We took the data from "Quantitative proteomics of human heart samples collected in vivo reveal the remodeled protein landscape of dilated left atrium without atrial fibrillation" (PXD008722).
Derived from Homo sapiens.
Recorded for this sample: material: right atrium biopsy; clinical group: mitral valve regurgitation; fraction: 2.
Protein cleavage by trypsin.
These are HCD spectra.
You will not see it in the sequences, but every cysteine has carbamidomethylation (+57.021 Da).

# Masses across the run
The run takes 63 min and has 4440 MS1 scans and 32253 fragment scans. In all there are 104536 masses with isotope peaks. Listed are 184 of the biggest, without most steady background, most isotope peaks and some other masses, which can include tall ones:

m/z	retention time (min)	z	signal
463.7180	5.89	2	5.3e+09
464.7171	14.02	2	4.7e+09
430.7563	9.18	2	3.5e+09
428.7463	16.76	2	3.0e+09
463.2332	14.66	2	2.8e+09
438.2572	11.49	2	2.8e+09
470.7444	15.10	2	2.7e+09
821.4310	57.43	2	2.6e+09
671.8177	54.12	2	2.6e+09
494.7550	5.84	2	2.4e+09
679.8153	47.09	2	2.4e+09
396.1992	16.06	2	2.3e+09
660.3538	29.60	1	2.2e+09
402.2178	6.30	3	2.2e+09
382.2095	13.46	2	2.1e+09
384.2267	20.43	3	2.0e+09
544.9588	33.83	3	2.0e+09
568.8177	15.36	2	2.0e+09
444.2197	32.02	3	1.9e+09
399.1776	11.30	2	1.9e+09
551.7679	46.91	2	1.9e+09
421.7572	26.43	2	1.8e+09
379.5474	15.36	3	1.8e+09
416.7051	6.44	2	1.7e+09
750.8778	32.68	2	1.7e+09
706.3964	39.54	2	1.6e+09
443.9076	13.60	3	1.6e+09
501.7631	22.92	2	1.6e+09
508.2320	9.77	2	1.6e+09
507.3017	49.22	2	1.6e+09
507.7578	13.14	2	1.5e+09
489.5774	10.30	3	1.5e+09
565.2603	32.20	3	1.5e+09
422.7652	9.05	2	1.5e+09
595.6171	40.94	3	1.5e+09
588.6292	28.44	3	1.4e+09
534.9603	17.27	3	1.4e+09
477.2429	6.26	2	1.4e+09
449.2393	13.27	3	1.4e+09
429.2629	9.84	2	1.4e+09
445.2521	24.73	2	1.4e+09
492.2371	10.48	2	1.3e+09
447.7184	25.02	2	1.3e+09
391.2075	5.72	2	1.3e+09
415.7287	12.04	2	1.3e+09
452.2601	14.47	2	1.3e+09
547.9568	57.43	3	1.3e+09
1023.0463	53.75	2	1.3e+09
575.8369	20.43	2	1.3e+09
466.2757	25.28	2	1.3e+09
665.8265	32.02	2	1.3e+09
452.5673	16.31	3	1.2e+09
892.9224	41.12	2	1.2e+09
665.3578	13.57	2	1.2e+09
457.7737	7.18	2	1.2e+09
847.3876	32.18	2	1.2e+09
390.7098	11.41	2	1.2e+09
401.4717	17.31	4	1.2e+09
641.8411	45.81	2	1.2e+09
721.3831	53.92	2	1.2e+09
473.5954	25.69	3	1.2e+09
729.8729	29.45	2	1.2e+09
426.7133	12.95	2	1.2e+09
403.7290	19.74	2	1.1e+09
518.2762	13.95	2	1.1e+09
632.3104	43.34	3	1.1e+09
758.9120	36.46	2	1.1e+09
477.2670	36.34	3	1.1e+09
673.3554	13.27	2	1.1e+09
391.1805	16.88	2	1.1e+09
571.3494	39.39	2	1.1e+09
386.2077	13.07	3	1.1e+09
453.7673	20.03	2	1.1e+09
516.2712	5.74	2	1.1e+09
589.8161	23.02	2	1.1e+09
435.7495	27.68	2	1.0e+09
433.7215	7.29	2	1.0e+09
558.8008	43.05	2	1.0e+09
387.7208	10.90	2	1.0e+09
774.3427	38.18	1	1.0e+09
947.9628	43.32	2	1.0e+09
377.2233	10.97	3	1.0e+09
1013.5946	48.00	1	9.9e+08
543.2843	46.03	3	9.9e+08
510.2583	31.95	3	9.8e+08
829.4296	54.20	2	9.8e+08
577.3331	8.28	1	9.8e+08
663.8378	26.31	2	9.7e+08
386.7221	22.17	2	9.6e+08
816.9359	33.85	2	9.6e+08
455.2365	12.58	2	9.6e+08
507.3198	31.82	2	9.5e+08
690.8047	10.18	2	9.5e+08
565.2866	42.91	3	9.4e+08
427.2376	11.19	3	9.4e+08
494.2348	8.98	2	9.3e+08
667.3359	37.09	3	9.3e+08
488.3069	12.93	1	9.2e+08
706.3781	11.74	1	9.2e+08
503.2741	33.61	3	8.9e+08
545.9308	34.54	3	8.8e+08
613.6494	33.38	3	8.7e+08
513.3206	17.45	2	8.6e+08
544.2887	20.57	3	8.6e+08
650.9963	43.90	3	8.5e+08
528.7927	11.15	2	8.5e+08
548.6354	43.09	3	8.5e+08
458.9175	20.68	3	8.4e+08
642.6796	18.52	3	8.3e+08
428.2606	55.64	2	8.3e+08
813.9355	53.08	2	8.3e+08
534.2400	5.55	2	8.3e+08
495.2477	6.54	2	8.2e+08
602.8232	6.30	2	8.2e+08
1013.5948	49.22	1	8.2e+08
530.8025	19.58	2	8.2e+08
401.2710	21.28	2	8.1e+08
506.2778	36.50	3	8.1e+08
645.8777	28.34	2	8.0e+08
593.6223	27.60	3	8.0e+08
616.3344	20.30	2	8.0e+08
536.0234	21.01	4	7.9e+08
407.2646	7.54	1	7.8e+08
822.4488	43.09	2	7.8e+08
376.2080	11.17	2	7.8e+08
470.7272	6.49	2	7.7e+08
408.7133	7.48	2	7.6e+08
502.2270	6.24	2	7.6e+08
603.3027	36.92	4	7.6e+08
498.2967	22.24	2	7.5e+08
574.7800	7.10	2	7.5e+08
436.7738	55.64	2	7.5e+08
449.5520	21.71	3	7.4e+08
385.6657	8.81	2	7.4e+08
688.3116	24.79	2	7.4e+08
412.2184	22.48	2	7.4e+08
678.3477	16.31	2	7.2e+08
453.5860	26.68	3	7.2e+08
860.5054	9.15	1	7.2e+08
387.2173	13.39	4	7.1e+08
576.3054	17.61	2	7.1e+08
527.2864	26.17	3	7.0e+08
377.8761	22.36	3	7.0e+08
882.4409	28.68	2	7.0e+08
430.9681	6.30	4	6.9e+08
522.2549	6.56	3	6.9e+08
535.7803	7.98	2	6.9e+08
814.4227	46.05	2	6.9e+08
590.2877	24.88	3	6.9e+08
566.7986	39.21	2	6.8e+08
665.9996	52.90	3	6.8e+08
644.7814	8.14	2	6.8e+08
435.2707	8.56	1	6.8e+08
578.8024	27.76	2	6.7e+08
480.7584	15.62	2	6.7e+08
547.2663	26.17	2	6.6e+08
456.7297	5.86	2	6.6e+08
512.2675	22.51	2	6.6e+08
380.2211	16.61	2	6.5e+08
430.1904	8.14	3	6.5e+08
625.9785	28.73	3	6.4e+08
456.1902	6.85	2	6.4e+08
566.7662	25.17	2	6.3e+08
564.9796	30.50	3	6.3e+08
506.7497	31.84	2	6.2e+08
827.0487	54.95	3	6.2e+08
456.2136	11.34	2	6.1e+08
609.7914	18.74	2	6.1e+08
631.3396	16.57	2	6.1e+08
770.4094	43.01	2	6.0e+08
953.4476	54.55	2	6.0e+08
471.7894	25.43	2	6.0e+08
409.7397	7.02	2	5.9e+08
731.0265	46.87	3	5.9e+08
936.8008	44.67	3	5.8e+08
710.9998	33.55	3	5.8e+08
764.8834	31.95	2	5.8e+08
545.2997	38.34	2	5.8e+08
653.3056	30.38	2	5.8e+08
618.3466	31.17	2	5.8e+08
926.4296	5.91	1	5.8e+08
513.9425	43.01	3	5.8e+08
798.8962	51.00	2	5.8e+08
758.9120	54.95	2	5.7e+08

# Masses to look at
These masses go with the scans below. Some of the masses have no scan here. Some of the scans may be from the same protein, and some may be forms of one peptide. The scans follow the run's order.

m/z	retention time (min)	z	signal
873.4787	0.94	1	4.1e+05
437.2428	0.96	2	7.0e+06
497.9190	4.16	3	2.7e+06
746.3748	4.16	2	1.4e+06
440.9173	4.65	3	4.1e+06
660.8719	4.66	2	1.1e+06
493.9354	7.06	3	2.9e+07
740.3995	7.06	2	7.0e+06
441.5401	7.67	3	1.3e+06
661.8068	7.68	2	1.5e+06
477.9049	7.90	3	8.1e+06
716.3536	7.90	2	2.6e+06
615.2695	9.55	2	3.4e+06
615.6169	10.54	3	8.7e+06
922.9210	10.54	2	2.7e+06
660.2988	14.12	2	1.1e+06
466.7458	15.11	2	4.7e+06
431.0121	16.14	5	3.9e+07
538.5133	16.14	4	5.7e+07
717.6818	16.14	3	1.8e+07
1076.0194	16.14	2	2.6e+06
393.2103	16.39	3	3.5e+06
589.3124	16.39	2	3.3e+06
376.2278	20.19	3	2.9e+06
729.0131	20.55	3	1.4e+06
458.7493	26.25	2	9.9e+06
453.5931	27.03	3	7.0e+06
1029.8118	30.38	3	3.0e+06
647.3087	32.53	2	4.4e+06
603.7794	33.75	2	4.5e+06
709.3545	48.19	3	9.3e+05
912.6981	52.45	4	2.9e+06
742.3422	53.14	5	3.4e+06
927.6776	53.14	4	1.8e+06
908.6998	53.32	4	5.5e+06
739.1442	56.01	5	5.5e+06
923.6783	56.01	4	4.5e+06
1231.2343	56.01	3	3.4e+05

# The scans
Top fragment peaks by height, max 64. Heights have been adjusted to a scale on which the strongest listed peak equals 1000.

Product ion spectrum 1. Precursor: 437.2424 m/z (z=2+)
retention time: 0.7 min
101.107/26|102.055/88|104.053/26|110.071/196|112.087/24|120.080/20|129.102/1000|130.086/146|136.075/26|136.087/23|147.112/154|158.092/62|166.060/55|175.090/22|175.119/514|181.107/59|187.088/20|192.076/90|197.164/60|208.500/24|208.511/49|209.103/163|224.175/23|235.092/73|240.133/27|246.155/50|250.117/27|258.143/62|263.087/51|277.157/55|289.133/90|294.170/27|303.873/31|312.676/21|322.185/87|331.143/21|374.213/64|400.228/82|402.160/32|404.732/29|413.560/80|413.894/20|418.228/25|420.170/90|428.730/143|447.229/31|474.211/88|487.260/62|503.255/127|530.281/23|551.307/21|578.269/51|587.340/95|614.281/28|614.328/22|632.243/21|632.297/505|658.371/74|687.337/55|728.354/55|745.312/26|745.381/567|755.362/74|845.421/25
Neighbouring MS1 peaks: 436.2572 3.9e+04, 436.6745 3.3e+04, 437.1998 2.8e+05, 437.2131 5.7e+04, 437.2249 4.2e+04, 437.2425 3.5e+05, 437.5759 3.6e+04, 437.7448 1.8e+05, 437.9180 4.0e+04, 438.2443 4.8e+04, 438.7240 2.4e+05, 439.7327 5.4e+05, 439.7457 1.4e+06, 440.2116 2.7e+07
Likeliest peptide: KLEEQAR - 0.99
From: Src substrate cortactin (CTTN, Q14247)
What each peak is:
* 175.119 = y1
* 246.155 = y2
* 374.213 = y3
* 503.255 = y4
* 632.297 = y5
* 745.381 = y6
* 158.092 = y1-NH3
* 614.281 = y5-H2O
* 728.354 = y6-NH3
* 224.175 = b2-H2O
* 101.107 = a1
* 428.730 = prec-NH3^2
* 102.055 = imm(E)
* 112.087 = imm(R-NH3)

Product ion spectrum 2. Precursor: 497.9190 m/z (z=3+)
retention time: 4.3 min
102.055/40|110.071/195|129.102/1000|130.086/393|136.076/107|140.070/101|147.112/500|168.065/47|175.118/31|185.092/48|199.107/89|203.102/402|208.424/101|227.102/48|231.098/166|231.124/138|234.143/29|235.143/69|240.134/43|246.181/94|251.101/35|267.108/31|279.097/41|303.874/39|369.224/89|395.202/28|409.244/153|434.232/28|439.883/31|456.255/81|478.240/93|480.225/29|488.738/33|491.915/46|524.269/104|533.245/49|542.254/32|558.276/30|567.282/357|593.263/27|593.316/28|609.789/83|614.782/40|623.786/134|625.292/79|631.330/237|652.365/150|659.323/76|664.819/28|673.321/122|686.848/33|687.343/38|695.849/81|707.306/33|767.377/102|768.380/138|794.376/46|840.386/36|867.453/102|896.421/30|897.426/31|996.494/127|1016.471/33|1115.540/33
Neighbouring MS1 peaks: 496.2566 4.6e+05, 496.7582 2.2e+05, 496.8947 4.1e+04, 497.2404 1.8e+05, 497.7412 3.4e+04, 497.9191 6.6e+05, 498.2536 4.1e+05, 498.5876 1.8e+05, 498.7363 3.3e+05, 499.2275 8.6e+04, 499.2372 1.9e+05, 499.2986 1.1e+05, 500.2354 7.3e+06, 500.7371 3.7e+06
Likeliest peptide: TEKHESQKDYVK - 0.99
From: Src substrate cortactin (CTTN, Q14247)
What each peak is:
* 147.112 = y1
* 246.181 = y2
* 409.244 = y3
* 524.269 = y4
* 652.365 = y5
* 867.453 = y7
* 434.232 = y7^2
* 996.494 = y8
* 567.282 = y9^2
* 631.330 = y10^2
* 695.849 = y11^2
* 231.098 = b2
* 625.292 = b5
* 840.386 = b7
* 542.254 = b9^2
* 623.786 = b10^2
* 673.321 = b11^2
* 129.102 = y1-H2O
* 130.086 = y1-NH3
* 1115.540 = y9-H2O
* 558.276 = y9-H2O^2
* 686.848 = y11-H2O^2
* 687.343 = y11-NH3^2
* 478.240 = b4-H2O
* 533.245 = b9-H2O^2
* 614.782 = b10-H2O^2
* 203.102 = a2
* 491.915 = prec-H2O^3
* 251.101 = int. DY-CO
* 267.108 = int. HE
* 279.097 = int. DY
* 395.202 = int. EKH
* 102.055 = imm(E)
* 110.071 = imm(H)
* 136.076 = imm(Y)

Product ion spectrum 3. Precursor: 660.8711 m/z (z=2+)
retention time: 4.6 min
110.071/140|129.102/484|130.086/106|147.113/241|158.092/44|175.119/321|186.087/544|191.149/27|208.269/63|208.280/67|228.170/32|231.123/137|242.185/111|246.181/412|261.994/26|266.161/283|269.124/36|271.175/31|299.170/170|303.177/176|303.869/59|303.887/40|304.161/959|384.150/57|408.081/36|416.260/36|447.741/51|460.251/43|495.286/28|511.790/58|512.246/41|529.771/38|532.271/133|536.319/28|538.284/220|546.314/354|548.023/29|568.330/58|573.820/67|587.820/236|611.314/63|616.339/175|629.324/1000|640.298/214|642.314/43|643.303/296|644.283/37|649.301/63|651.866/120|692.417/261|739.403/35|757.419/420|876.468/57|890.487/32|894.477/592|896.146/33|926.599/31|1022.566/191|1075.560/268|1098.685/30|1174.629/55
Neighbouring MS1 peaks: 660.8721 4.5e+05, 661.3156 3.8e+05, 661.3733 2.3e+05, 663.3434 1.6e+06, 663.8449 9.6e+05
Likeliest peptide: ANIKHKPGGGDVK - 0.99
From: Microtubule-associated protein 4 (MAP4, P27816)
What each peak is:
* 147.113 = y1
* 246.181 = y2
* 532.271 = y6
* 629.324 = y7
* 757.419 = y8
* 894.477 = y9
* 447.741 = y9^2
* 1022.566 = y10
* 511.790 = y10^2
* 568.330 = y11^2
* 186.087 = b2
* 299.170 = b3
* 692.417 = b6
* 1075.560 = b11
* 538.284 = b11^2
* 1174.629 = b12
* 587.820 = b12^2
* 129.102 = y1-H2O
* 130.086 = y1-NH3
* 228.170 = y2-H2O
* 611.314 = y7-H2O
* 739.403 = y8-H2O
* 876.468 = y9-H2O
* 546.314 = b5-H2O
* 529.771 = b11-NH3^2
* 158.092 = a2
* 271.175 = a3
* 651.866 = prec-H2O^2
* 242.185 = int. IK
* 266.161 = int. KH
* 269.124 = int. PGGG
* 384.150 = int. PGGGD
* 110.071 = imm(H)

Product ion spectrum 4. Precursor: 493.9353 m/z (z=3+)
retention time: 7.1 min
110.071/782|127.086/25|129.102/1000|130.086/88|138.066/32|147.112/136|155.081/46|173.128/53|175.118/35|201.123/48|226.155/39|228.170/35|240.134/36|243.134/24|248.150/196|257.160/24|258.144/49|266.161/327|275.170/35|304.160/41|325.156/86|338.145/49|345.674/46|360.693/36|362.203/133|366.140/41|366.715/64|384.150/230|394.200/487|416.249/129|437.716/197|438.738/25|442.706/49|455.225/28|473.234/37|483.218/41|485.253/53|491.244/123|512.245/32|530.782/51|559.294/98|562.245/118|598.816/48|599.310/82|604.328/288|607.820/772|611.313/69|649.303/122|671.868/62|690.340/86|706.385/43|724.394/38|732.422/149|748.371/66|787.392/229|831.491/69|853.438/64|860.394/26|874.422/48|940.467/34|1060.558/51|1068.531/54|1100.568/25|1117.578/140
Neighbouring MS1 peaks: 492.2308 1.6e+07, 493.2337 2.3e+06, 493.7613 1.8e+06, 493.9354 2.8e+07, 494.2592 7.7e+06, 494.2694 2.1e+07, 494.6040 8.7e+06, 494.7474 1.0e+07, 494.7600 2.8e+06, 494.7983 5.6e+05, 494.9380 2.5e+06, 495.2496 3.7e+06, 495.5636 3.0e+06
Likeliest peptide: HKPGGGDVKIESQK - 0.99
From: Microtubule-associated protein 4 (MAP4, P27816)
What each peak is:
* 147.112 = y1
* 275.170 = y2
* 362.203 = y3
* 491.244 = y4
* 604.328 = y5
* 732.422 = y6
* 366.715 = y6^2
* 831.491 = y7
* 416.249 = y7^2
* 1060.558 = y10
* 530.782 = y10^2
* 1117.578 = y11
* 559.294 = y11^2
* 607.820 = y12^2
* 671.868 = y13^2
* 266.161 = b2
* 649.303 = b7
* 325.156 = b7^2
* 748.371 = b8
* 438.738 = b9^2
* 129.102 = y1-H2O
* 130.086 = y1-NH3
* 257.160 = y2-H2O
* 258.144 = y2-NH3
* 473.234 = y4-H2O
* 598.816 = y12-H2O^2
* 599.310 = y12-NH3^2
* 248.150 = b2-H2O
* 127.086 = int. PG-CO
* 155.081 = int. PG
* 226.155 = int. KP
* 228.170 = int. VK
* 243.134 = int. IE
* 384.150 = int. PGGGD
* 483.218 = int. PGGGDV
* 110.071 = imm(H)

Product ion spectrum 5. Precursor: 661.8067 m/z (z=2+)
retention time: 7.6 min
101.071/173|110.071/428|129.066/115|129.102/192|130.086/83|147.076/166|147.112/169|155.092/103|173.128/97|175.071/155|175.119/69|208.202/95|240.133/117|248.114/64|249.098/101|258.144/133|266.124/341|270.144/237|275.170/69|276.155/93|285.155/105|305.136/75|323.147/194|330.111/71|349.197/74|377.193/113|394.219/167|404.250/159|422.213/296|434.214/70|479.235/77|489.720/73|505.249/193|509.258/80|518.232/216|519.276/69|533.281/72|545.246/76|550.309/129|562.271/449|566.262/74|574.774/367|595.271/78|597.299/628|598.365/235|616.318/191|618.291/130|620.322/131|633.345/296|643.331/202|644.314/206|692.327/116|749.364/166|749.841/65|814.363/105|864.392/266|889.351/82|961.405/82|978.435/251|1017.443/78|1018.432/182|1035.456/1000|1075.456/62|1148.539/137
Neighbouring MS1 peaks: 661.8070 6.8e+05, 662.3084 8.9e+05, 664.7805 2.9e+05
Likeliest peptide: SSLGNDETDKEK - 0.99
From: Protein cordon-bleu (COBL, O75128)
What each peak is:
* 147.112 = y1
* 276.155 = y2
* 404.250 = y3
* 519.276 = y4
* 620.322 = y5
* 749.364 = y6
* 864.392 = y7
* 978.435 = y8
* 489.720 = y8^2
* 1035.456 = y9
* 518.232 = y9^2
* 1148.539 = y10
* 574.774 = y10^2
* 618.291 = y11^2
* 175.071 = b2
* 129.102 = y1-H2O
* 130.086 = y1-NH3
* 258.144 = y2-H2O
* 961.405 = y8-NH3
* 1017.443 = y9-H2O
* 1018.432 = y9-NH3
* 566.262 = y10-NH3^2
* 270.144 = b3-H2O
* 147.076 = a2
* 285.155 = int. LGN

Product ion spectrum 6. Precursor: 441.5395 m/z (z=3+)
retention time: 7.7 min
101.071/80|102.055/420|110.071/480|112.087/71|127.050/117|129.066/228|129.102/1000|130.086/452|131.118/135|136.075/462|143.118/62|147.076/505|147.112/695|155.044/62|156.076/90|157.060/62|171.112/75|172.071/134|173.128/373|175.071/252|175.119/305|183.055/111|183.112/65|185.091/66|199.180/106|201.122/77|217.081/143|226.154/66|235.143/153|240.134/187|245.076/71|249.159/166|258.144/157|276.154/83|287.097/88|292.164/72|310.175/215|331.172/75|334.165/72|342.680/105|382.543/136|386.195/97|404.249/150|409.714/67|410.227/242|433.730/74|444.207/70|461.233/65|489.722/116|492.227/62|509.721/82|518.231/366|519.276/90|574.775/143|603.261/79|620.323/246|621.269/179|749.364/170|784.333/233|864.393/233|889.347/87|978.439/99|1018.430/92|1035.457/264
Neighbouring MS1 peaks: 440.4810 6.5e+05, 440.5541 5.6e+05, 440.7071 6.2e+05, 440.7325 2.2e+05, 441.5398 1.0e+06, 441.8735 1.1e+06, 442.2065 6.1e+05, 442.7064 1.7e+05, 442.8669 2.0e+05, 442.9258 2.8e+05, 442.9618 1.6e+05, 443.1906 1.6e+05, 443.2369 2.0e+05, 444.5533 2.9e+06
Same neutral mass as scan 5, at another charge and at about the same time. Recurring here: scan 5's y5, y6, y7, y8, y8^2, y9, y9^2 and y10^2.
Likeliest peptide: SSLGNDETDKEK - 0.99
From: Protein cordon-bleu (COBL, O75128)
What each peak is:
* 147.112 = y1
* 276.154 = y2
* 404.249 = y3
* 519.276 = y4
* 620.323 = y5
* 749.364 = y6
* 864.393 = y7
* 978.439 = y8
* 489.722 = y8^2
* 1035.457 = y9
* 518.231 = y9^2
* 574.775 = y10^2
* 175.071 = b2
* 129.102 = y1-H2O
* 130.086 = y1-NH3
* 258.144 = y2-H2O
* 1018.430 = y9-NH3
* 509.721 = y9-NH3^2
* 157.060 = b2-H2O
* 147.076 = a2
* 287.097 = int. GND
* 102.055 = imm(E)

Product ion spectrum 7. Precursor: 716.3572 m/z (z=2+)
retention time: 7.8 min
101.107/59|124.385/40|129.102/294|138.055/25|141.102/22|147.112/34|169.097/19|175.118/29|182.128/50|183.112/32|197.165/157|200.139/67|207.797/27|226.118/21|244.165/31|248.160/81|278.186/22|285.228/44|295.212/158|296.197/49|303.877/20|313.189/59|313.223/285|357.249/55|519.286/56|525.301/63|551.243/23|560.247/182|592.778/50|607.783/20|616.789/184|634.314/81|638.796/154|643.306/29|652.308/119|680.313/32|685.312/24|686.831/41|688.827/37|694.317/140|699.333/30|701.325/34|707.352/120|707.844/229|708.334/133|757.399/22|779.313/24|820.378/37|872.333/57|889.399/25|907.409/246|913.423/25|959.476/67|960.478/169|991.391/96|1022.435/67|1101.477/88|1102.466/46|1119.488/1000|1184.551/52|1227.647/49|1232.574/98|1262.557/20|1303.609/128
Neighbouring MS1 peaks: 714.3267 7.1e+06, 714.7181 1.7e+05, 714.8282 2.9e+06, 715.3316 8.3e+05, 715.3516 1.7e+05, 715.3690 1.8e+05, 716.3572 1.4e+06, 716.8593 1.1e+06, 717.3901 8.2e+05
Likeliest peptide: KALPDSGEDRDTK - 0.99
From: Striatin (STRN, O43815)
What each peak is:
* 147.112 = y1
* 248.160 = y2
* 519.286 = y4
* 634.314 = y5
* 820.378 = y7
* 907.409 = y8
* 1022.435 = y9
* 1119.488 = y10
* 560.247 = y10^2
* 1232.574 = y11
* 616.789 = y11^2
* 1303.609 = y12
* 652.308 = y12^2
* 200.139 = b2
* 313.223 = b3
* 525.301 = b5
* 913.423 = b9
* 1184.551 = b11
* 592.778 = b11^2
* 643.306 = b12^2
* 129.102 = y1-H2O
* 889.399 = y8-H2O
* 1101.477 = y10-H2O
* 1102.466 = y10-NH3
* 551.243 = y10-H2O^2
* 607.783 = y11-H2O^2
* 182.128 = b2-H2O
* 183.112 = b2-NH3
* 295.212 = b3-H2O
* 296.197 = b3-NH3
* 101.107 = a1
* 285.228 = a3
* 707.352 = prec-H2O^2
* 707.844 = prec-NH3^2

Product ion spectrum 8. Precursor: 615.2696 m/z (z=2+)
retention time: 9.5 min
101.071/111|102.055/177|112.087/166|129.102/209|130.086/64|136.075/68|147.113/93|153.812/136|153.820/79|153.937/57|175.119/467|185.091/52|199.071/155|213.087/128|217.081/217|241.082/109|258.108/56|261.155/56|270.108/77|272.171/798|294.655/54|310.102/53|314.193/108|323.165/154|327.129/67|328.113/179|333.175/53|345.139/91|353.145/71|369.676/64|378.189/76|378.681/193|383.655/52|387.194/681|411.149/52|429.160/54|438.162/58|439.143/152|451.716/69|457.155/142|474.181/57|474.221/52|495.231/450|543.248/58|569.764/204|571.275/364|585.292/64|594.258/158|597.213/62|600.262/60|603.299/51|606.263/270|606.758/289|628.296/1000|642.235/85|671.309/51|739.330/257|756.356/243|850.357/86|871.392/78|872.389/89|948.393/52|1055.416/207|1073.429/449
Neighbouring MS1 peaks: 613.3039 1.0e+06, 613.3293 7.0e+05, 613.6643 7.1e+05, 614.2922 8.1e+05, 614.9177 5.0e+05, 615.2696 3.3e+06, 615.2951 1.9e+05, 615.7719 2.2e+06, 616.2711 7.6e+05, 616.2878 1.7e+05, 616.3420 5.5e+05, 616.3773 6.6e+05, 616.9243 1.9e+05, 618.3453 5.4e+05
Likeliest peptide: [Gln->pyro-Glu]-QESEQGPCRR - 0.99
From: Insulin-like growth factor-binding protein 5 (IGFBP5, P24593)
What each peak is:
* 175.119 = y1
* 323.165 = y5^2
* 387.194 = y6^2
* 451.716 = y7^2
* 495.231 = y8^2
* 241.082 = b2
* 328.113 = b3
* 457.155 = b4
* 642.235 = b6
* 1055.416 = b9
* 314.193 = y2-NH3
* 474.221 = y3-NH3
* 571.275 = y4-NH3
* 628.296 = y5-NH3
* 756.356 = y6-NH3
* 378.681 = y6-NH3^2
* 310.102 = b3-H2O
* 439.143 = b4-H2O
* 213.087 = a2
* 429.160 = a4
* 606.263 = prec-H2O^2
* 606.758 = prec-NH3^2
* 199.071 = int. ES-H2O
* 217.081 = int. ES
* 258.108 = int. EQ
* 327.129 = int. SEQ-H2O
* 345.139 = int. SEQ
* 474.181 = int. ESEQ
* 101.071 = imm(Q)
* 102.055 = imm(E)
* 112.087 = imm(R-NH3)

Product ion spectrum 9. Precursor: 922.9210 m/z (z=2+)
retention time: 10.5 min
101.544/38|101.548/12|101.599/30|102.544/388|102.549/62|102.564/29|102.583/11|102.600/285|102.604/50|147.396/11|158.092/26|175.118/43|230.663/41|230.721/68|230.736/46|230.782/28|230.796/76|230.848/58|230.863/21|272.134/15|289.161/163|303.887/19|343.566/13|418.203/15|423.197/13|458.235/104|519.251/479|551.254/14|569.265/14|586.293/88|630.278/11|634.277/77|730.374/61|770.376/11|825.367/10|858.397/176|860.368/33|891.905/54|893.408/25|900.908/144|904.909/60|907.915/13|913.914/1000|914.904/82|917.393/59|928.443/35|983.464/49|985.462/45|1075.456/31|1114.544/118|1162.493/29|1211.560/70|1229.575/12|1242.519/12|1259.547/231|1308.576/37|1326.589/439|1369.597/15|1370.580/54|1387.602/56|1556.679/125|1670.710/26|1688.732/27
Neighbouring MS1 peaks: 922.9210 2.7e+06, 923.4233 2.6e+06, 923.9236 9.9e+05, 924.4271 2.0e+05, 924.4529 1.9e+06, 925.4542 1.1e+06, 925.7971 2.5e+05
Likeliest peptide: EATRQPSGTGPEDTEGGR - 0.99
From: Microtubule-associated protein tau (MAPT, P10636)
What each peak is:
* 175.118 = y1
* 289.161 = y3
* 418.203 = y4
* 519.251 = y5
* 634.277 = y6
* 860.368 = y8
* 917.393 = y9
* 1075.456 = y11
* 1162.493 = y12
* 1259.547 = y13
* 630.278 = y13^2
* 1387.602 = y14
* 858.397 = y17^2
* 458.235 = b4
* 586.293 = b5
* 770.376 = b7
* 928.443 = b9
* 985.462 = b10
* 1211.560 = b12
* 1326.589 = b13
* 1556.679 = b15
* 1670.710 = b17
* 158.092 = y1-NH3
* 272.134 = y3-NH3
* 1242.519 = y13-NH3
* 1369.597 = y14-H2O
* 1370.580 = y14-NH3
* 569.265 = b5-NH3
* 1308.576 = b13-H2O
* 913.914 = prec-H2O^2

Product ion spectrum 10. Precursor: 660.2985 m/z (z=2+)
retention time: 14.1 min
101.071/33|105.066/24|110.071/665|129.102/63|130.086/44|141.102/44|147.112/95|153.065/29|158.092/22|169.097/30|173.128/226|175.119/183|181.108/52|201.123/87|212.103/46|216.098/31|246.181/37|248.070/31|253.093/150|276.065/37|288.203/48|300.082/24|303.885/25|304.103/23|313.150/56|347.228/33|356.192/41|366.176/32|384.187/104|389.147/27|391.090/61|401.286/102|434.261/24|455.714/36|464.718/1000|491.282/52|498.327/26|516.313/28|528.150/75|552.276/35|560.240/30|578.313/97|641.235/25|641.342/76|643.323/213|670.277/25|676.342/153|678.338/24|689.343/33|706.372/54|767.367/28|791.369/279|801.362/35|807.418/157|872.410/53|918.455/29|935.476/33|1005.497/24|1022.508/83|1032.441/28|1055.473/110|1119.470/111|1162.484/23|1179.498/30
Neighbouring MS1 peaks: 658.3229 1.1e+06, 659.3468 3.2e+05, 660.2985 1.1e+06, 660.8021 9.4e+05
Likeliest peptide: TVSCACPHLM[Oxidation]K - 0.99
From: Prolow-density lipoprotein receptor-related protein 1 (LRP1, Q07954)
What each peak is:
* 147.112 = y1
* 641.342 = y5
* 872.410 = y7
* 1032.441 = y8
* 1119.470 = y9
* 560.240 = y9^2
* 201.123 = b2
* 129.102 = y1-H2O
* 130.086 = y1-NH3
* 1055.473 = y9-CH4SO
* 173.128 = a2
* 110.071 = imm(H)

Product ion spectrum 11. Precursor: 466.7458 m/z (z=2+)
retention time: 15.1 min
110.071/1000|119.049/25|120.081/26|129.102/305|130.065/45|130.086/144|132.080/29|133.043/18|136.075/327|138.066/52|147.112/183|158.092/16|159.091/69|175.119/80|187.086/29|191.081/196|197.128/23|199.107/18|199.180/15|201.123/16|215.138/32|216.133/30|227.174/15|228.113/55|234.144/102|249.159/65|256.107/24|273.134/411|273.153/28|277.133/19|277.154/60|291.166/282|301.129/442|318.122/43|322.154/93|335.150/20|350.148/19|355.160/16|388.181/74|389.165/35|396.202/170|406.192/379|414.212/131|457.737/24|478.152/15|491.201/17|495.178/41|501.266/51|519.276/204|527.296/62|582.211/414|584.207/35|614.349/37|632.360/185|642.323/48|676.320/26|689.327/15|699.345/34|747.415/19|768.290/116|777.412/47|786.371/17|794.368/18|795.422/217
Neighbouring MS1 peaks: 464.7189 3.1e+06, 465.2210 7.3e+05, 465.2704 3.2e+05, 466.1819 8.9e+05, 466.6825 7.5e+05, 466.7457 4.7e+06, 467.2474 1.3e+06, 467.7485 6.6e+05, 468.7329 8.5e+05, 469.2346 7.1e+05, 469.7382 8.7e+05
Likeliest peptide: HYILN[Deamidated]GSK - 0.99
From: Isobutyryl-CoA dehydrogenase, mitochondrial (ACAD8, Q9UKU7) (or a close relative)
What each peak is:
* 147.112 = y1
* 234.144 = y2
* 291.166 = y3
* 406.192 = y4
* 519.276 = y5
* 632.360 = y6
* 795.422 = y7
* 301.129 = b2
* 414.212 = b3
* 527.296 = b4
* 642.323 = b5
* 699.345 = b6
* 786.371 = b7
* 129.102 = y1-H2O
* 130.086 = y1-NH3
* 216.133 = y2-H2O
* 273.153 = y3-H2O
* 388.181 = y4-H2O
* 389.165 = y4-NH3
* 501.266 = y5-H2O
* 614.349 = y6-H2O
* 777.412 = y7-H2O
* 396.202 = b3-H2O
* 273.134 = a2
* 457.737 = prec-H2O^2
* 199.180 = int. IL-CO
* 227.174 = int. IL
* 249.159 = int. YI-CO
* 277.154 = int. YI
* 110.071 = imm(H)
* 136.075 = imm(Y)

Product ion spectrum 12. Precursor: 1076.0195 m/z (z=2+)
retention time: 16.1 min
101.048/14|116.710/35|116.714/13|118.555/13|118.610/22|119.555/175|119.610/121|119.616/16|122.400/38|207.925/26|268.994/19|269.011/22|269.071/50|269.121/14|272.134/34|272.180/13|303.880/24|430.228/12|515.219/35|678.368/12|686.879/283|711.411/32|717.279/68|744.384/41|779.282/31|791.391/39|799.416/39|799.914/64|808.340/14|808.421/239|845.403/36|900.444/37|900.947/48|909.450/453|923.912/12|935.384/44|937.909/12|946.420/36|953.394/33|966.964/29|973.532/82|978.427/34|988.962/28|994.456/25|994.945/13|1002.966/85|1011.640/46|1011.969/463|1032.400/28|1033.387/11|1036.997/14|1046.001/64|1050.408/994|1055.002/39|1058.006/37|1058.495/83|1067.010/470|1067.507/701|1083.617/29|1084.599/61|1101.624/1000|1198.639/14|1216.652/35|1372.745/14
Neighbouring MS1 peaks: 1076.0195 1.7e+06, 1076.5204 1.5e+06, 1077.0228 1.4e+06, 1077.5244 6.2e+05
Likeliest peptide: FADSDQDRDPHRLNSHLK - 0.99
From: Caveolin-2 (CAV2, P51636)
What each peak is:
* 711.411 = y6
* 1101.624 = y9
* 1216.652 = y10
* 1372.745 = y11
* 686.879 = y11^2
* 808.421 = y13^2
* 909.450 = y15^2
* 966.964 = y16^2
* 779.282 = b7
* 935.384 = b8
* 1050.408 = b9
* 946.420 = b16^2
* 1002.966 = b17^2
* 1083.617 = y9-H2O
* 1084.599 = y9-NH3
* 1198.639 = y10-H2O
* 678.368 = y11-NH3^2
* 799.416 = y13-H2O^2
* 799.914 = y13-NH3^2
* 900.444 = y15-H2O^2
* 1032.400 = b9-H2O
* 1033.387 = b9-NH3
* 937.909 = b16-NH3^2
* 994.456 = b17-NH3^2
* 1067.010 = prec-H2O^2
* 1067.507 = prec-NH3^2
* 272.134 = int. DR
* 515.219 = int. DQDR
* 900.947 = y15-H2O^2 isotope

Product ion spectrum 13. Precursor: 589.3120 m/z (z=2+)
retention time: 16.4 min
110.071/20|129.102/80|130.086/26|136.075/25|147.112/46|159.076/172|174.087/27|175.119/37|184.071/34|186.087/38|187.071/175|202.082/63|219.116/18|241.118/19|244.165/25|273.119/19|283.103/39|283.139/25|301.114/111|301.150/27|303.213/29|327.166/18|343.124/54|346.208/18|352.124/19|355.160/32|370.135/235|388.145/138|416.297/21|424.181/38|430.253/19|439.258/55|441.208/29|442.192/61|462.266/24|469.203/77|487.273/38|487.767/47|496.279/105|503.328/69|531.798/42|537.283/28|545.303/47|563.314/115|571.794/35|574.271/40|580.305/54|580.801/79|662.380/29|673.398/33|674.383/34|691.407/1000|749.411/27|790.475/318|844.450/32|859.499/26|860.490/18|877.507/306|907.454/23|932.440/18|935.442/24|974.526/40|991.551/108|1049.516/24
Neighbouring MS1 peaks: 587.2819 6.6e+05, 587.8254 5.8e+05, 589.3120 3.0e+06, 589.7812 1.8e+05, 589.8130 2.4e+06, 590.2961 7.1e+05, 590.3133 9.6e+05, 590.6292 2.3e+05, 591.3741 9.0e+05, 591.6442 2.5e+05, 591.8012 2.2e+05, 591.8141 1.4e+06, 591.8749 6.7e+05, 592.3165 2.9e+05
Likeliest peptide: DANSVTSSLRK - 0.99
From: eIF5-mimic protein 1 (BZW2, Q9Y6E2)
What each peak is:
* 147.112 = y1
* 303.213 = y2
* 416.297 = y3
* 503.328 = y4
* 691.407 = y6
* 346.208 = y6^2
* 790.475 = y7
* 877.507 = y8
* 439.258 = y8^2
* 991.551 = y9
* 496.279 = y9^2
* 531.798 = y10^2
* 187.071 = b2
* 301.114 = b3
* 388.145 = b4
* 129.102 = y1-H2O
* 130.086 = y1-NH3
* 673.398 = y6-H2O
* 674.383 = y6-NH3
* 859.499 = y8-H2O
* 430.253 = y8-H2O^2
* 974.526 = y9-NH3
* 487.273 = y9-H2O^2
* 487.767 = y9-NH3^2
* 283.103 = b3-H2O
* 370.135 = b4-H2O
* 469.203 = b5-H2O
* 159.076 = a2
* 273.119 = a3
* 580.305 = prec-H2O^2
* 580.801 = prec-NH3^2
* 174.087 = int. NS-CO
* 184.071 = int. NS-H2O
* 186.087 = int. AN
* 202.082 = int. NS
* 283.139 = int. NSV-H2O
* 301.150 = int. NSV

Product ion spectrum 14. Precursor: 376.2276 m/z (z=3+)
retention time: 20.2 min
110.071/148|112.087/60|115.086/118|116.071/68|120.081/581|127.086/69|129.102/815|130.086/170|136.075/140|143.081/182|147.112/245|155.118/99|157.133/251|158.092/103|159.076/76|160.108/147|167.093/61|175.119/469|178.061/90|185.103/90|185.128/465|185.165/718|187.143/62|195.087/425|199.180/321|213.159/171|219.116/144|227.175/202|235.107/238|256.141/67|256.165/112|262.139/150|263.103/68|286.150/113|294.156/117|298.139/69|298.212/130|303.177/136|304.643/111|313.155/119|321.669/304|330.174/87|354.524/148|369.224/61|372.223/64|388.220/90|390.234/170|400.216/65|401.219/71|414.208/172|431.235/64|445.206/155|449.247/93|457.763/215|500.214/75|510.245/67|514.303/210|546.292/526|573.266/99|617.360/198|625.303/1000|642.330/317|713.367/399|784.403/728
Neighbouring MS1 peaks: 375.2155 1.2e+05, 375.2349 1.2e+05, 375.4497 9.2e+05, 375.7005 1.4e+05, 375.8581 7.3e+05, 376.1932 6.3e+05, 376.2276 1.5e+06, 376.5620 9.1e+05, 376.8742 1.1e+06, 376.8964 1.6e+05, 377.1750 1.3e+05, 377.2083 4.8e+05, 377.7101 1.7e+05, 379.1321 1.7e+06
Likeliest peptide: no confident match

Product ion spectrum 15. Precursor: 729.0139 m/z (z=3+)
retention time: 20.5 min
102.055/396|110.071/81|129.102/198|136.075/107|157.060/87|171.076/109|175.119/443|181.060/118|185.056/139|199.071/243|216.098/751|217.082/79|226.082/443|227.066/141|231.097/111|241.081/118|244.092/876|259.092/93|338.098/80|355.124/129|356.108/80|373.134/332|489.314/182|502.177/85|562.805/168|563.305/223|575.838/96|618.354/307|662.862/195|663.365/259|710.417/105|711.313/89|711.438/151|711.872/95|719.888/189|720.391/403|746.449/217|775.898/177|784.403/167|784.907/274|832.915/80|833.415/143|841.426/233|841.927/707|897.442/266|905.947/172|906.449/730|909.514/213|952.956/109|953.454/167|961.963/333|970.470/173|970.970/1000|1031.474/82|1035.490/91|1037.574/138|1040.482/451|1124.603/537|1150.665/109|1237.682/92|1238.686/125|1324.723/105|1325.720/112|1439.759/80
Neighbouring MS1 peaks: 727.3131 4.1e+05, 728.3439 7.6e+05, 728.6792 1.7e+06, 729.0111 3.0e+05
Likeliest peptide: NEEENENSISQYKESVKR at M+2 - 0.99
From: Small ribosomal subunit protein mS35 (MRPS35, P82673)
What each peak is:
* 175.119 = y1
* 489.314 = y4
* 618.354 = y5
* 746.449 = y6
* 909.514 = y7
* 1037.574 = y8
* 1124.603 = y9
* 562.805 = y9^2
* 1237.682 = y10
* 1324.723 = y11
* 662.862 = y11^2
* 719.888 = y12^2
* 784.403 = y13^2
* 841.426 = y14^2
* 905.947 = y15^2
* 970.470 = y16^2
* 244.092 = b2
* 373.134 = b3
* 502.177 = b4
* 775.898 = y13-NH3^2
* 832.915 = y14-NH3^2
* 897.442 = y15-NH3^2
* 961.963 = y16-NH3^2
* 226.082 = b2-H2O
* 227.066 = b2-NH3
* 355.124 = b3-H2O
* 356.108 = b3-NH3
* 216.098 = a2
* 199.071 = int. ES-H2O
* 217.082 = int. ES
* 231.097 = int. EE-CO
* 241.081 = int. EE-H2O
* 259.092 = int. EE
* 102.055 = imm(E)
* 136.075 = imm(Y)
* 563.305 = y9^2 isotope
* 663.365 = y11^2 isotope
* 720.391 = y12^2 isotope
* 784.907 = y13^2 isotope
* 833.415 = y14-NH3^2 isotope
* 841.927 = y14^2 isotope
* 906.449 = y15^2 isotope
* 970.970 = y16^2 isotope
* 1238.686 = y10 isotope
* 1325.720 = y11 isotope

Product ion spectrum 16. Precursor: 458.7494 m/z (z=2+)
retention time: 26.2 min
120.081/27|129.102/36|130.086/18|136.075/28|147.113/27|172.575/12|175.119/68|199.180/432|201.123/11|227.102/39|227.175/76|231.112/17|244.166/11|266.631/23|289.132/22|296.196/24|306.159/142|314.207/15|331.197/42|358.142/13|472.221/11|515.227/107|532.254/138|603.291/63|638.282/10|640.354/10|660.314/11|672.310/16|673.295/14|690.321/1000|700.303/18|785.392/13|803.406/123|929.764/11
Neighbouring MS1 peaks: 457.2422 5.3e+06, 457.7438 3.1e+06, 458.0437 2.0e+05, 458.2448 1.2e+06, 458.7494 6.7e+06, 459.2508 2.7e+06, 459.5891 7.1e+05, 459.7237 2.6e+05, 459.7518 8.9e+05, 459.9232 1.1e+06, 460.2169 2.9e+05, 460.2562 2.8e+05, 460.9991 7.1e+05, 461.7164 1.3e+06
Likeliest peptide: IISAPEMR - 0.99
From: Insulin-like growth factor-binding protein 5 (IGFBP5, P24593)
What each peak is:
* 175.119 = y1
* 306.159 = y2
* 532.254 = y4
* 266.631 = y4^2
* 603.291 = y5
* 690.321 = y6
* 803.406 = y7
* 227.175 = b2
* 314.207 = b3
* 289.132 = y2-NH3
* 515.227 = y4-NH3
* 672.310 = y6-H2O
* 673.295 = y6-NH3
* 785.392 = y7-H2O
* 296.196 = b3-H2O
* 199.180 = a2
* 201.123 = int. IS
* 227.102 = int. PE
* 358.142 = int. PEM

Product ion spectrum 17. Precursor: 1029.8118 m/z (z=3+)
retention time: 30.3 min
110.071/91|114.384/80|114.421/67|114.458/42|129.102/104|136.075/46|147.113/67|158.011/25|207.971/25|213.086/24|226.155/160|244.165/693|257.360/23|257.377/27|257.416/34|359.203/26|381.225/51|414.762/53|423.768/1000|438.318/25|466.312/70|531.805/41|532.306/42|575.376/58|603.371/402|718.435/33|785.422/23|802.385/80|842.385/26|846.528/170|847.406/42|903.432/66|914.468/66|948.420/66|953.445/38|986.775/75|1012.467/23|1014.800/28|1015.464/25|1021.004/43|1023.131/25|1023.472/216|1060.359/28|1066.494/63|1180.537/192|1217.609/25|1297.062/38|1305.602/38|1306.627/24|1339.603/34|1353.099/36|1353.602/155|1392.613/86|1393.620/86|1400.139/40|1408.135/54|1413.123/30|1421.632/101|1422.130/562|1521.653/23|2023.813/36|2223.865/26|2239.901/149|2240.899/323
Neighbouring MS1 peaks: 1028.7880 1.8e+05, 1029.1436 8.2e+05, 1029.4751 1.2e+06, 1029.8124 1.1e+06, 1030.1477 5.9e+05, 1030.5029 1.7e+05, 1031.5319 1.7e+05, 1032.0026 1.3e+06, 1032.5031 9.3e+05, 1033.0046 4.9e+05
Likeliest peptide: RVSVCAETYNPDEEEEDTDPRVIHPK at M+2 - 0.90
From: cAMP-dependent protein kinase type II-alpha regulatory subunit (PRKAR2A, P13861)
What each peak is:
* 147.113 = y1
* 244.165 = y2
* 381.225 = y3
* 846.528 = y7
* 423.768 = y7^2
* 531.805 = y9^2
* 847.406 = y14^2
* 953.445 = y16^2
* 802.385 = b7
* 903.432 = b8
* 1066.494 = b9
* 1180.537 = b10
* 1392.613 = b12
* 1521.653 = b13
* 2023.813 = b17
* 2239.901 = b19
* 1353.099 = b23^2
* 1421.632 = b24^2
* 129.102 = y1-H2O
* 226.155 = y2-H2O
* 1413.123 = b24-NH3^2
* 1023.131 = prec-H2O^3
* 1023.472 = prec-NH3^3
* 213.086 = int. PD
* 466.312 = int. PRVI
* 603.371 = int. PRVIH
* 110.071 = imm(H)
* 136.075 = imm(Y)
* 532.306 = y9^2 isotope
* 1353.602 = b23^2 isotope
* 1393.620 = b12 isotope
* 1422.130 = b24^2 isotope
* 2240.899 = b19 isotope

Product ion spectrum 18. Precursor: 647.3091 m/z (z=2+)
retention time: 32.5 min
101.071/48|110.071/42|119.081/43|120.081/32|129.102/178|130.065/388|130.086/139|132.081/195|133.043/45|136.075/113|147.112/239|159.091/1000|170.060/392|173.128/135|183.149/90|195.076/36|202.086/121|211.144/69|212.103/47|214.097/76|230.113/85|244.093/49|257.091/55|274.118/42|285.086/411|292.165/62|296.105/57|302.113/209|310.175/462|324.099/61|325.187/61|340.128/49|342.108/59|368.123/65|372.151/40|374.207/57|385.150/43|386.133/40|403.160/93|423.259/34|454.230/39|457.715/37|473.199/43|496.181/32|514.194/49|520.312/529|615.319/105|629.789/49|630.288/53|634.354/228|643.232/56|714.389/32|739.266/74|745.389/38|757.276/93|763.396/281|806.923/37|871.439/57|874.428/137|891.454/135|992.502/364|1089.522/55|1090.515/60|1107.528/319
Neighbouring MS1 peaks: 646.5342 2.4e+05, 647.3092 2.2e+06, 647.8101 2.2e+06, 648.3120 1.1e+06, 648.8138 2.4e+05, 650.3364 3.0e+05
Likeliest peptide: WDTQENPIYK - 0.99
From: a variant or close relative of Integrin beta-1 (ITGB1, P05556)
What each peak is:
* 147.112 = y1
* 310.175 = y2
* 423.259 = y3
* 520.312 = y4
* 634.354 = y5
* 763.396 = y6
* 891.454 = y7
* 992.502 = y8
* 1107.528 = y9
* 302.113 = b2
* 403.160 = b3
* 129.102 = y1-H2O
* 130.086 = y1-NH3
* 292.165 = y2-H2O
* 745.389 = y6-H2O
* 874.428 = y7-NH3
* 1089.522 = y9-H2O
* 385.150 = b3-H2O
* 514.194 = b4-NH3
* 643.232 = b5-NH3
* 757.276 = b6-NH3
* 274.118 = a2
* 183.149 = int. PI-CO
* 211.144 = int. PI
* 212.103 = int. NP
* 230.113 = int. TQ
* 244.093 = int. EN
* 325.187 = int. NPI
* 372.151 = int. QEN
* 374.207 = int. PIY
* 454.230 = int. ENPI
* 473.199 = int. TQEN
* 101.071 = imm(Q)
* 136.075 = imm(Y)
* 159.091 = imm(W)

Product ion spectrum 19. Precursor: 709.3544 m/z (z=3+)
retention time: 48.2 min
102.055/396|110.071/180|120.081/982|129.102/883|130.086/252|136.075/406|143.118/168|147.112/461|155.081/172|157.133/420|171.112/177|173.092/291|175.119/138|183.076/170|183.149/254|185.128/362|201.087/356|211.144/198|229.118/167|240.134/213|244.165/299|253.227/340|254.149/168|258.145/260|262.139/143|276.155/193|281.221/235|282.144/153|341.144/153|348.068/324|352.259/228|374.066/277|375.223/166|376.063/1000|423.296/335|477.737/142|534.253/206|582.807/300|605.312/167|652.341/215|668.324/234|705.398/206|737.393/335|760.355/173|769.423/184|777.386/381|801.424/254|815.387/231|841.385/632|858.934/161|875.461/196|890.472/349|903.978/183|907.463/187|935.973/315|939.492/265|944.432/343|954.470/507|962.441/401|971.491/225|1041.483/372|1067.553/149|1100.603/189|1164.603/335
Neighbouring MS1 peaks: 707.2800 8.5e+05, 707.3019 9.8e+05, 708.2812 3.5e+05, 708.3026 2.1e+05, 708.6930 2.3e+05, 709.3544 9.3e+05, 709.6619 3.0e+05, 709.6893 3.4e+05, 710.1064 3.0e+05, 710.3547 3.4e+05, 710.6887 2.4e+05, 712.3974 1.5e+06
Likeliest peptide: EAVEKEFEPLLNW[Trp->Kynurenin]M[Oxidation]KDK - 0.40
From: Endoplasmin (HSP90B1, P14625), if the peptide is right
What each peak is:
* 147.112 = y1
* 262.139 = y2
* 841.385 = y6
* 954.470 = y7
* 477.737 = y7^2
* 1067.553 = y8
* 1164.603 = y9
* 582.807 = y9^2
* 201.087 = b2
* 962.441 = b8
* 129.102 = y1-H2O
* 130.086 = y1-NH3
* 777.386 = y6-CH4SO
* 890.472 = y7-CH4SO
* 1100.603 = y9-CH4SO
* 183.076 = b2-H2O
* 282.144 = b3-H2O
* 668.324 = b6-H2O
* 815.387 = b7-H2O
* 944.432 = b8-H2O
* 1041.483 = b9-H2O
* 102.055 = a1
* 173.092 = a2
* 534.253 = int. EKEF
* 120.081 = imm(F)

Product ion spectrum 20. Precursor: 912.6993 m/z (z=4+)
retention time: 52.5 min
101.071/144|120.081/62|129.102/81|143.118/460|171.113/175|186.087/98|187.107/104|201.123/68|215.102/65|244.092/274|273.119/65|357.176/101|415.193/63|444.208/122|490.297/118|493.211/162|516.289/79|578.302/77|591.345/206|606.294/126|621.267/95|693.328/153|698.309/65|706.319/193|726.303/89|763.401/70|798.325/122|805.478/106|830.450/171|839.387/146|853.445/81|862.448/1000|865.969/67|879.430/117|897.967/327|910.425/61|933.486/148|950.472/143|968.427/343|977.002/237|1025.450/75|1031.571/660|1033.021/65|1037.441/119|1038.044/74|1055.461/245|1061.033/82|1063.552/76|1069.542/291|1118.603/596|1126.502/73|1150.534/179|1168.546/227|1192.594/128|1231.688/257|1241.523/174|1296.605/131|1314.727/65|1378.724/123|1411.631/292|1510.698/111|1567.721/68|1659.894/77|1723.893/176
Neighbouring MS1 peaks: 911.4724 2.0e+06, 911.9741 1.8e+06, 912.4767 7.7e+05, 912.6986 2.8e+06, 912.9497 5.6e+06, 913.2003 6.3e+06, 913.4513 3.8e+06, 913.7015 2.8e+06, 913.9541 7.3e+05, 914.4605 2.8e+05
Likeliest peptide: GISEDSHLESLQDVGQSAAPTFM[Oxidation]ISPE[Methyl]TVTGTGKK - 0.45
From: Microtubule-associated protein 4 (MAP4, P27816), if the peptide is right
What each peak is:
* 490.297 = y5
* 591.345 = y6
* 1031.571 = y10
* 516.289 = y10^2
* 1118.603 = y11
* 1231.688 = y12
* 1378.724 = y13
* 763.401 = y14^2
* 1723.893 = y16
* 862.448 = y16^2
* 897.967 = y17^2
* 933.486 = y18^2
* 977.002 = y19^2
* 1069.542 = y21^2
* 171.113 = b2
* 726.303 = b7
* 839.387 = b8
* 968.427 = b9
* 1055.461 = b10
* 1168.546 = b11
* 1296.605 = b12
* 1411.631 = b13
* 706.319 = b13^2
* 1510.698 = b14
* 1567.721 = b15
* 129.102 = y1-H2O
* 1314.727 = y13-CH4SO
* 1659.894 = y16-CH4SO
* 830.450 = y16-CH4SO^2
* 853.445 = y16-H2O^2
* 865.969 = y17-CH4SO^2
* 1061.033 = y21-NH3^2
* 1150.534 = b11-H2O
* 143.118 = a2
* 698.309 = a7
* 186.087 = int. GQ
* 187.107 = int. DV-CO
* 201.123 = int. IS
* 215.102 = int. DV
* 244.092 = int. QD
* 273.119 = int. GQS
* 357.176 = int. LQD
* 444.208 = int. SLQD
* 493.211 = int. PTFM[Oxidation]
* 606.294 = int. PTFM[Oxidation]I
* 693.328 = int. PTFM[Oxidation]IS
* 101.071 = imm(Q)
* 120.081 = imm(F)

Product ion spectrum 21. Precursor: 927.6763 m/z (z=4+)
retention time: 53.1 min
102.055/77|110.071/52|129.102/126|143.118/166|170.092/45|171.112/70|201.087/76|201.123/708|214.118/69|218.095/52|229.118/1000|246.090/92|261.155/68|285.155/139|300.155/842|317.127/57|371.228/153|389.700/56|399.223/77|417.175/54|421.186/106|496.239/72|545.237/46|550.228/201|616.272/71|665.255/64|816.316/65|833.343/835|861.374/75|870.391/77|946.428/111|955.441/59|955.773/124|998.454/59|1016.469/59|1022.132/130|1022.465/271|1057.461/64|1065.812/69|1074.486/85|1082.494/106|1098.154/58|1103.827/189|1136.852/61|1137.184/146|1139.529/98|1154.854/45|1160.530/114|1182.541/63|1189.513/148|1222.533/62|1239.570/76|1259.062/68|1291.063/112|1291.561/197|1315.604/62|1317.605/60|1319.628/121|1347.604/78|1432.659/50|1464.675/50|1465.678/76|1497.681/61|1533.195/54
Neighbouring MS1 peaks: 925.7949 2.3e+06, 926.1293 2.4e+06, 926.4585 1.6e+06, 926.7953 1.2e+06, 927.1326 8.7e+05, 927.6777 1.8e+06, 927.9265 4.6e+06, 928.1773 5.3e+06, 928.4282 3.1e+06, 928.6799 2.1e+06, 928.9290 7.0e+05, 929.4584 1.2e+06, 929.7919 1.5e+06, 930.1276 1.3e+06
Likeliest peptide: VEAVNMAEGIIHDTETKM[Oxidation]EEFKDQLPADECNK - 0.99
From: Stress-70 protein, mitochondrial (HSPA9, P38646)
What each peak is:
* 261.155 = y2
* 421.186 = y3
* 550.228 = y4
* 665.255 = y5
* 833.343 = y7
* 417.175 = y7^2
* 946.428 = y8
* 1074.486 = y9
* 1189.513 = y10
* 1317.605 = y11
* 1464.675 = y12
* 1222.533 = y20^2
* 1291.063 = y21^2
* 1347.604 = y22^2
* 1432.659 = y24^2
* 955.441 = y24^3
* 998.454 = y25^3
* 1022.132 = y26^3
* 1065.812 = y27^3
* 1103.827 = y28^3
* 1136.852 = y29^3
* 1160.530 = y30^3
* 229.118 = b2
* 300.155 = b3
* 399.223 = b4
* 129.102 = y1-H2O
* 816.316 = y7-NH3
* 1057.461 = y9-NH3
* 1259.062 = y21-CH4SO^2
* 1315.604 = y22-CH4SO^2
* 496.239 = b5-NH3
* 201.123 = a2
* 371.228 = a4
* 143.118 = int. AV-CO
* 171.112 = int. AV
* 201.087 = int. EA
* 214.118 = int. VN
* 218.095 = int. NM-CO
* 246.090 = int. NM
* 285.155 = int. AVN
* 317.127 = int. NMA
* 102.055 = imm(E)
* 110.071 = imm(H)
* 955.773 = y24^3 isotope
* 1022.465 = y26^3 isotope
* 1137.184 = y29^3 isotope
* 1291.561 = y21^2 isotope
* 1465.678 = y12 isotope

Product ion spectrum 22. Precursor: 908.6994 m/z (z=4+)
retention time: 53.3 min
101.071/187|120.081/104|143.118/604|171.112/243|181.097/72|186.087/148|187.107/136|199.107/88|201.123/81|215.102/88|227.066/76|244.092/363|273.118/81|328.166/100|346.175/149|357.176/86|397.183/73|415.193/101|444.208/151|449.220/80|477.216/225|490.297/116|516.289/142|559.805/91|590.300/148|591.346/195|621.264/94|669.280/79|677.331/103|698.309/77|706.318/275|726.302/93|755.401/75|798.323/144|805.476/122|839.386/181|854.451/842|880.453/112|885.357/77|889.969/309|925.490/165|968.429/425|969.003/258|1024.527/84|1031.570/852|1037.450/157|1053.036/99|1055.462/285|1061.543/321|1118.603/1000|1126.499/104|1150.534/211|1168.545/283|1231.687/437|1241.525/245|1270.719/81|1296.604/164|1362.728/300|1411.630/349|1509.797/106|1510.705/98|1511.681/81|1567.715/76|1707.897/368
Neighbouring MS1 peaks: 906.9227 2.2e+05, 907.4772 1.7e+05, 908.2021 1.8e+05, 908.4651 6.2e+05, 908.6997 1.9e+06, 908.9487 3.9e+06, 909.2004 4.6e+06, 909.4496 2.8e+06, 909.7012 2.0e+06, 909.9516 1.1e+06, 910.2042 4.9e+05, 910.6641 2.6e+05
Likeliest peptide: GISEDSHLESLQDVGQSAAPTFMISPE[Methyl]TVTGTGKK - 0.35
From: Microtubule-associated protein 4 (MAP4, P27816), if the peptide is right
What each peak is:
* 490.297 = y5
* 591.346 = y6
* 1031.570 = y10
* 516.289 = y10^2
* 1118.603 = y11
* 559.805 = y11^2
* 1231.687 = y12
* 1362.728 = y13
* 1509.797 = y14
* 755.401 = y14^2
* 1707.897 = y16
* 854.451 = y16^2
* 889.969 = y17^2
* 925.490 = y18^2
* 969.003 = y19^2
* 1061.543 = y21^2
* 171.112 = b2
* 726.302 = b7
* 839.386 = b8
* 968.429 = b9
* 1055.462 = b10
* 1168.545 = b11
* 1296.604 = b12
* 1411.630 = b13
* 706.318 = b13^2
* 1510.705 = b14
* 1567.715 = b15
* 1024.527 = y20-NH3^2
* 1053.036 = y21-NH3^2
* 1037.450 = b10-H2O
* 1150.534 = b11-H2O
* 143.118 = a2
* 698.309 = a7
* 181.097 = int. PT-H2O
* 186.087 = int. GQ
* 187.107 = int. DV-CO
* 199.107 = int. PT
* 201.123 = int. IS
* 215.102 = int. DV
* 244.092 = int. QD
* 273.118 = int. GQS
* 328.166 = int. PTF-H2O
* 346.175 = int. PTF
* 357.176 = int. LQD
* 444.208 = int. SLQD
* 477.216 = int. PTFM
* 590.300 = int. PTFMI
* 677.331 = int. PTFMIS
* 101.071 = imm(Q)
* 120.081 = imm(F)

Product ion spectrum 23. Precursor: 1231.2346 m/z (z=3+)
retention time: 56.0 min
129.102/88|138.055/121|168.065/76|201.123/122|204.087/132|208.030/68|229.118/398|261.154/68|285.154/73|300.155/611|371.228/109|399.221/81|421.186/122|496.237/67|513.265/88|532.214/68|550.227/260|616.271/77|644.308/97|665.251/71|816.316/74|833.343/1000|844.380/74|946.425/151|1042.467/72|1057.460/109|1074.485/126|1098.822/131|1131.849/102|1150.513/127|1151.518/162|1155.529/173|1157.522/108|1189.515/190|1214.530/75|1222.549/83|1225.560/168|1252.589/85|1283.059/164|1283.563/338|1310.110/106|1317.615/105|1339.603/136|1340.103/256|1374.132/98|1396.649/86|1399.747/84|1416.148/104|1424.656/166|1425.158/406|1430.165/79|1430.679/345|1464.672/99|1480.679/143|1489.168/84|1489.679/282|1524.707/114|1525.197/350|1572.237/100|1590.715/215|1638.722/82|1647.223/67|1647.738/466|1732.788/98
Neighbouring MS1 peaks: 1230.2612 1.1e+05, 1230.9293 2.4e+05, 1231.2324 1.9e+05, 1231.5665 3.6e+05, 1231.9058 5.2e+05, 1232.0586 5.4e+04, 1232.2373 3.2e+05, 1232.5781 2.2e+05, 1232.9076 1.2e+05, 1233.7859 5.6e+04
Relative to scan 21, this peptide measures about 15.99 Da lighter. The peaks in common include scan 21's y4, y5, y7, y8, y9, y10, y11 and y12. Shifted by that mass, divided by the ion's charge: scan 21's y20^2 to 1214.530, y21^2 to 1283.059, y22^2 to 1339.603, y24^2 to 1424.656.
Likeliest peptide: VEAVNMAEGIIHDTETKMEEFKDQLPADECNK - 0.99
From: Stress-70 protein, mitochondrial (HSPA9, P38646)
What each peak is:
* 261.154 = y2
* 421.186 = y3
* 550.227 = y4
* 665.251 = y5
* 833.343 = y7
* 946.425 = y8
* 1074.485 = y9
* 1189.515 = y10
* 1317.615 = y11
* 1464.672 = y12
* 1214.530 = y20^2
* 1283.059 = y21^2
* 1339.603 = y22^2
* 1424.656 = y24^2
* 1489.168 = y25^2
* 1524.707 = y26^2
* 1647.223 = y28^2
* 229.118 = b2
* 300.155 = b3
* 399.221 = b4
* 513.265 = b5
* 644.308 = b6
* 844.380 = b8
* 1430.165 = b25^2
* 129.102 = y1-H2O
* 532.214 = y4-H2O
* 816.316 = y7-NH3
* 1057.460 = y9-NH3
* 1416.148 = y24-NH3^2
* 1480.679 = y25-NH3^2
* 1638.722 = y28-NH3^2
* 496.237 = b5-NH3
* 201.123 = a2
* 371.228 = a4
* 1225.560 = prec-NH3^3
* 285.154 = int. AVN
* 1283.563 = y21^2 isotope
* 1340.103 = y22^2 isotope
* 1425.158 = y24^2 isotope
* 1489.679 = y25^2 isotope
* 1525.197 = y26^2 isotope

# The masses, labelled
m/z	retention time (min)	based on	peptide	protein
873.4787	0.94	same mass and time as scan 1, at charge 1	KLEEQAR	CTTN
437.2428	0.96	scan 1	KLEEQAR	CTTN
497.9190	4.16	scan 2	TEKHESQKDYVK	CTTN
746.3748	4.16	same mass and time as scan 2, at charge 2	TEKHESQKDYVK	CTTN
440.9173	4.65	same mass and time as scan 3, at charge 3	ANIKHKPGGGDVK	MAP4
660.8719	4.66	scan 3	ANIKHKPGGGDVK	MAP4
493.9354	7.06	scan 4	HKPGGGDVKIESQK	MAP4
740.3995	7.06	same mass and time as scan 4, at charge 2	HKPGGGDVKIESQK	MAP4
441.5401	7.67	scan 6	SSLGNDETDKEK	COBL
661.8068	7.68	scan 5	SSLGNDETDKEK	COBL
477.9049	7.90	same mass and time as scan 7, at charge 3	KALPDSGEDRDTK	STRN
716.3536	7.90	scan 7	KALPDSGEDRDTK	STRN
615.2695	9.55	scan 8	[Gln->pyro-Glu]-QESEQGPCRR	IGFBP5
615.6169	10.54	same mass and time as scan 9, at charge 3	EATRQPSGTGPEDTEGGR	MAPT
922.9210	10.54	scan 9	EATRQPSGTGPEDTEGGR	MAPT
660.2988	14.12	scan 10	TVSCACPHLM[Oxidation]K	LRP1
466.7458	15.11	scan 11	HYILN[Deamidated]GSK	ACAD8 (or a close relative)
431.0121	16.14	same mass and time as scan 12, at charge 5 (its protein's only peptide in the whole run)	FADSDQDRDPHRLNSHLK	CAV2 (rests on one peptide)
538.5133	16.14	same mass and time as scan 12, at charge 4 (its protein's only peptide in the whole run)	FADSDQDRDPHRLNSHLK	CAV2 (rests on one peptide)
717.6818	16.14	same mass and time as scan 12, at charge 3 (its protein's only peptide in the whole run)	FADSDQDRDPHRLNSHLK	CAV2 (rests on one peptide)
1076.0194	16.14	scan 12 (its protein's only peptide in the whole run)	FADSDQDRDPHRLNSHLK	CAV2 (rests on one peptide)
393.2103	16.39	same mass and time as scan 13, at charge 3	DANSVTSSLRK	BZW2
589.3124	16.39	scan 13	DANSVTSSLRK	BZW2
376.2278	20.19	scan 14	unassigned	-
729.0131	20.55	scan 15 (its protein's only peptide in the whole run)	NEEENENSISQYKESVKR at M+2	MRPS35 (rests on one peptide)
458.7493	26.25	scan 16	IISAPEMR	IGFBP5
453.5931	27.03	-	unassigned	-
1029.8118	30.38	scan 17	RVSVCAETYNPDEEEEDTDPRVIHPK at M+2	PRKAR2A
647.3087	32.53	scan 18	WDTQENPIYK	a variant or close relative of ITGB1
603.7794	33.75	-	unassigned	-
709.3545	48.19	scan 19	EAVEKEFEPLLNW[Trp->Kynurenin]M[Oxidation]KDK (only a guess)	HSP90B1, if the peptide is right
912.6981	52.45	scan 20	GISEDSHLESLQDVGQSAAPTFM[Oxidation]ISPE[Methyl]TVTGTGKK (only a guess)	MAP4, if the peptide is right
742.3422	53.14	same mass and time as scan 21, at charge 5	VEAVNMAEGIIHDTETKM[Oxidation]EEFKDQLPADECNK	HSPA9
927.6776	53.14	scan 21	VEAVNMAEGIIHDTETKM[Oxidation]EEFKDQLPADECNK	HSPA9
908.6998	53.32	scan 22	GISEDSHLESLQDVGQSAAPTFMISPE[Methyl]TVTGTGKK (only a guess)	MAP4, if the peptide is right
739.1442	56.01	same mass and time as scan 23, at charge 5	VEAVNMAEGIIHDTETKMEEFKDQLPADECNK	HSPA9
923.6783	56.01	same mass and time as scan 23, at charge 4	VEAVNMAEGIIHDTETKMEEFKDQLPADECNK	HSPA9
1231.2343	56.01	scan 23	VEAVNMAEGIIHDTETKMEEFKDQLPADECNK	HSPA9

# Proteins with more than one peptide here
- Scans 1 and 2: 2 peptides of Src substrate cortactin (CTTN, Q14247). These scans cover residues 219-230 and 390-396 of its 550 residues.
- Scans 3 and 4: 2 peptides of Microtubule-associated protein 4 (MAP4, P27816). These scans cover residues 1043-1060 of its 1152 residues. Scans 20 and 22 may belong here too.
- Scans 8 and 16: 2 peptides of Insulin-like growth factor-binding protein 5 (IGFBP5, P24593). These scans cover residues 177-194 of its 272 residues.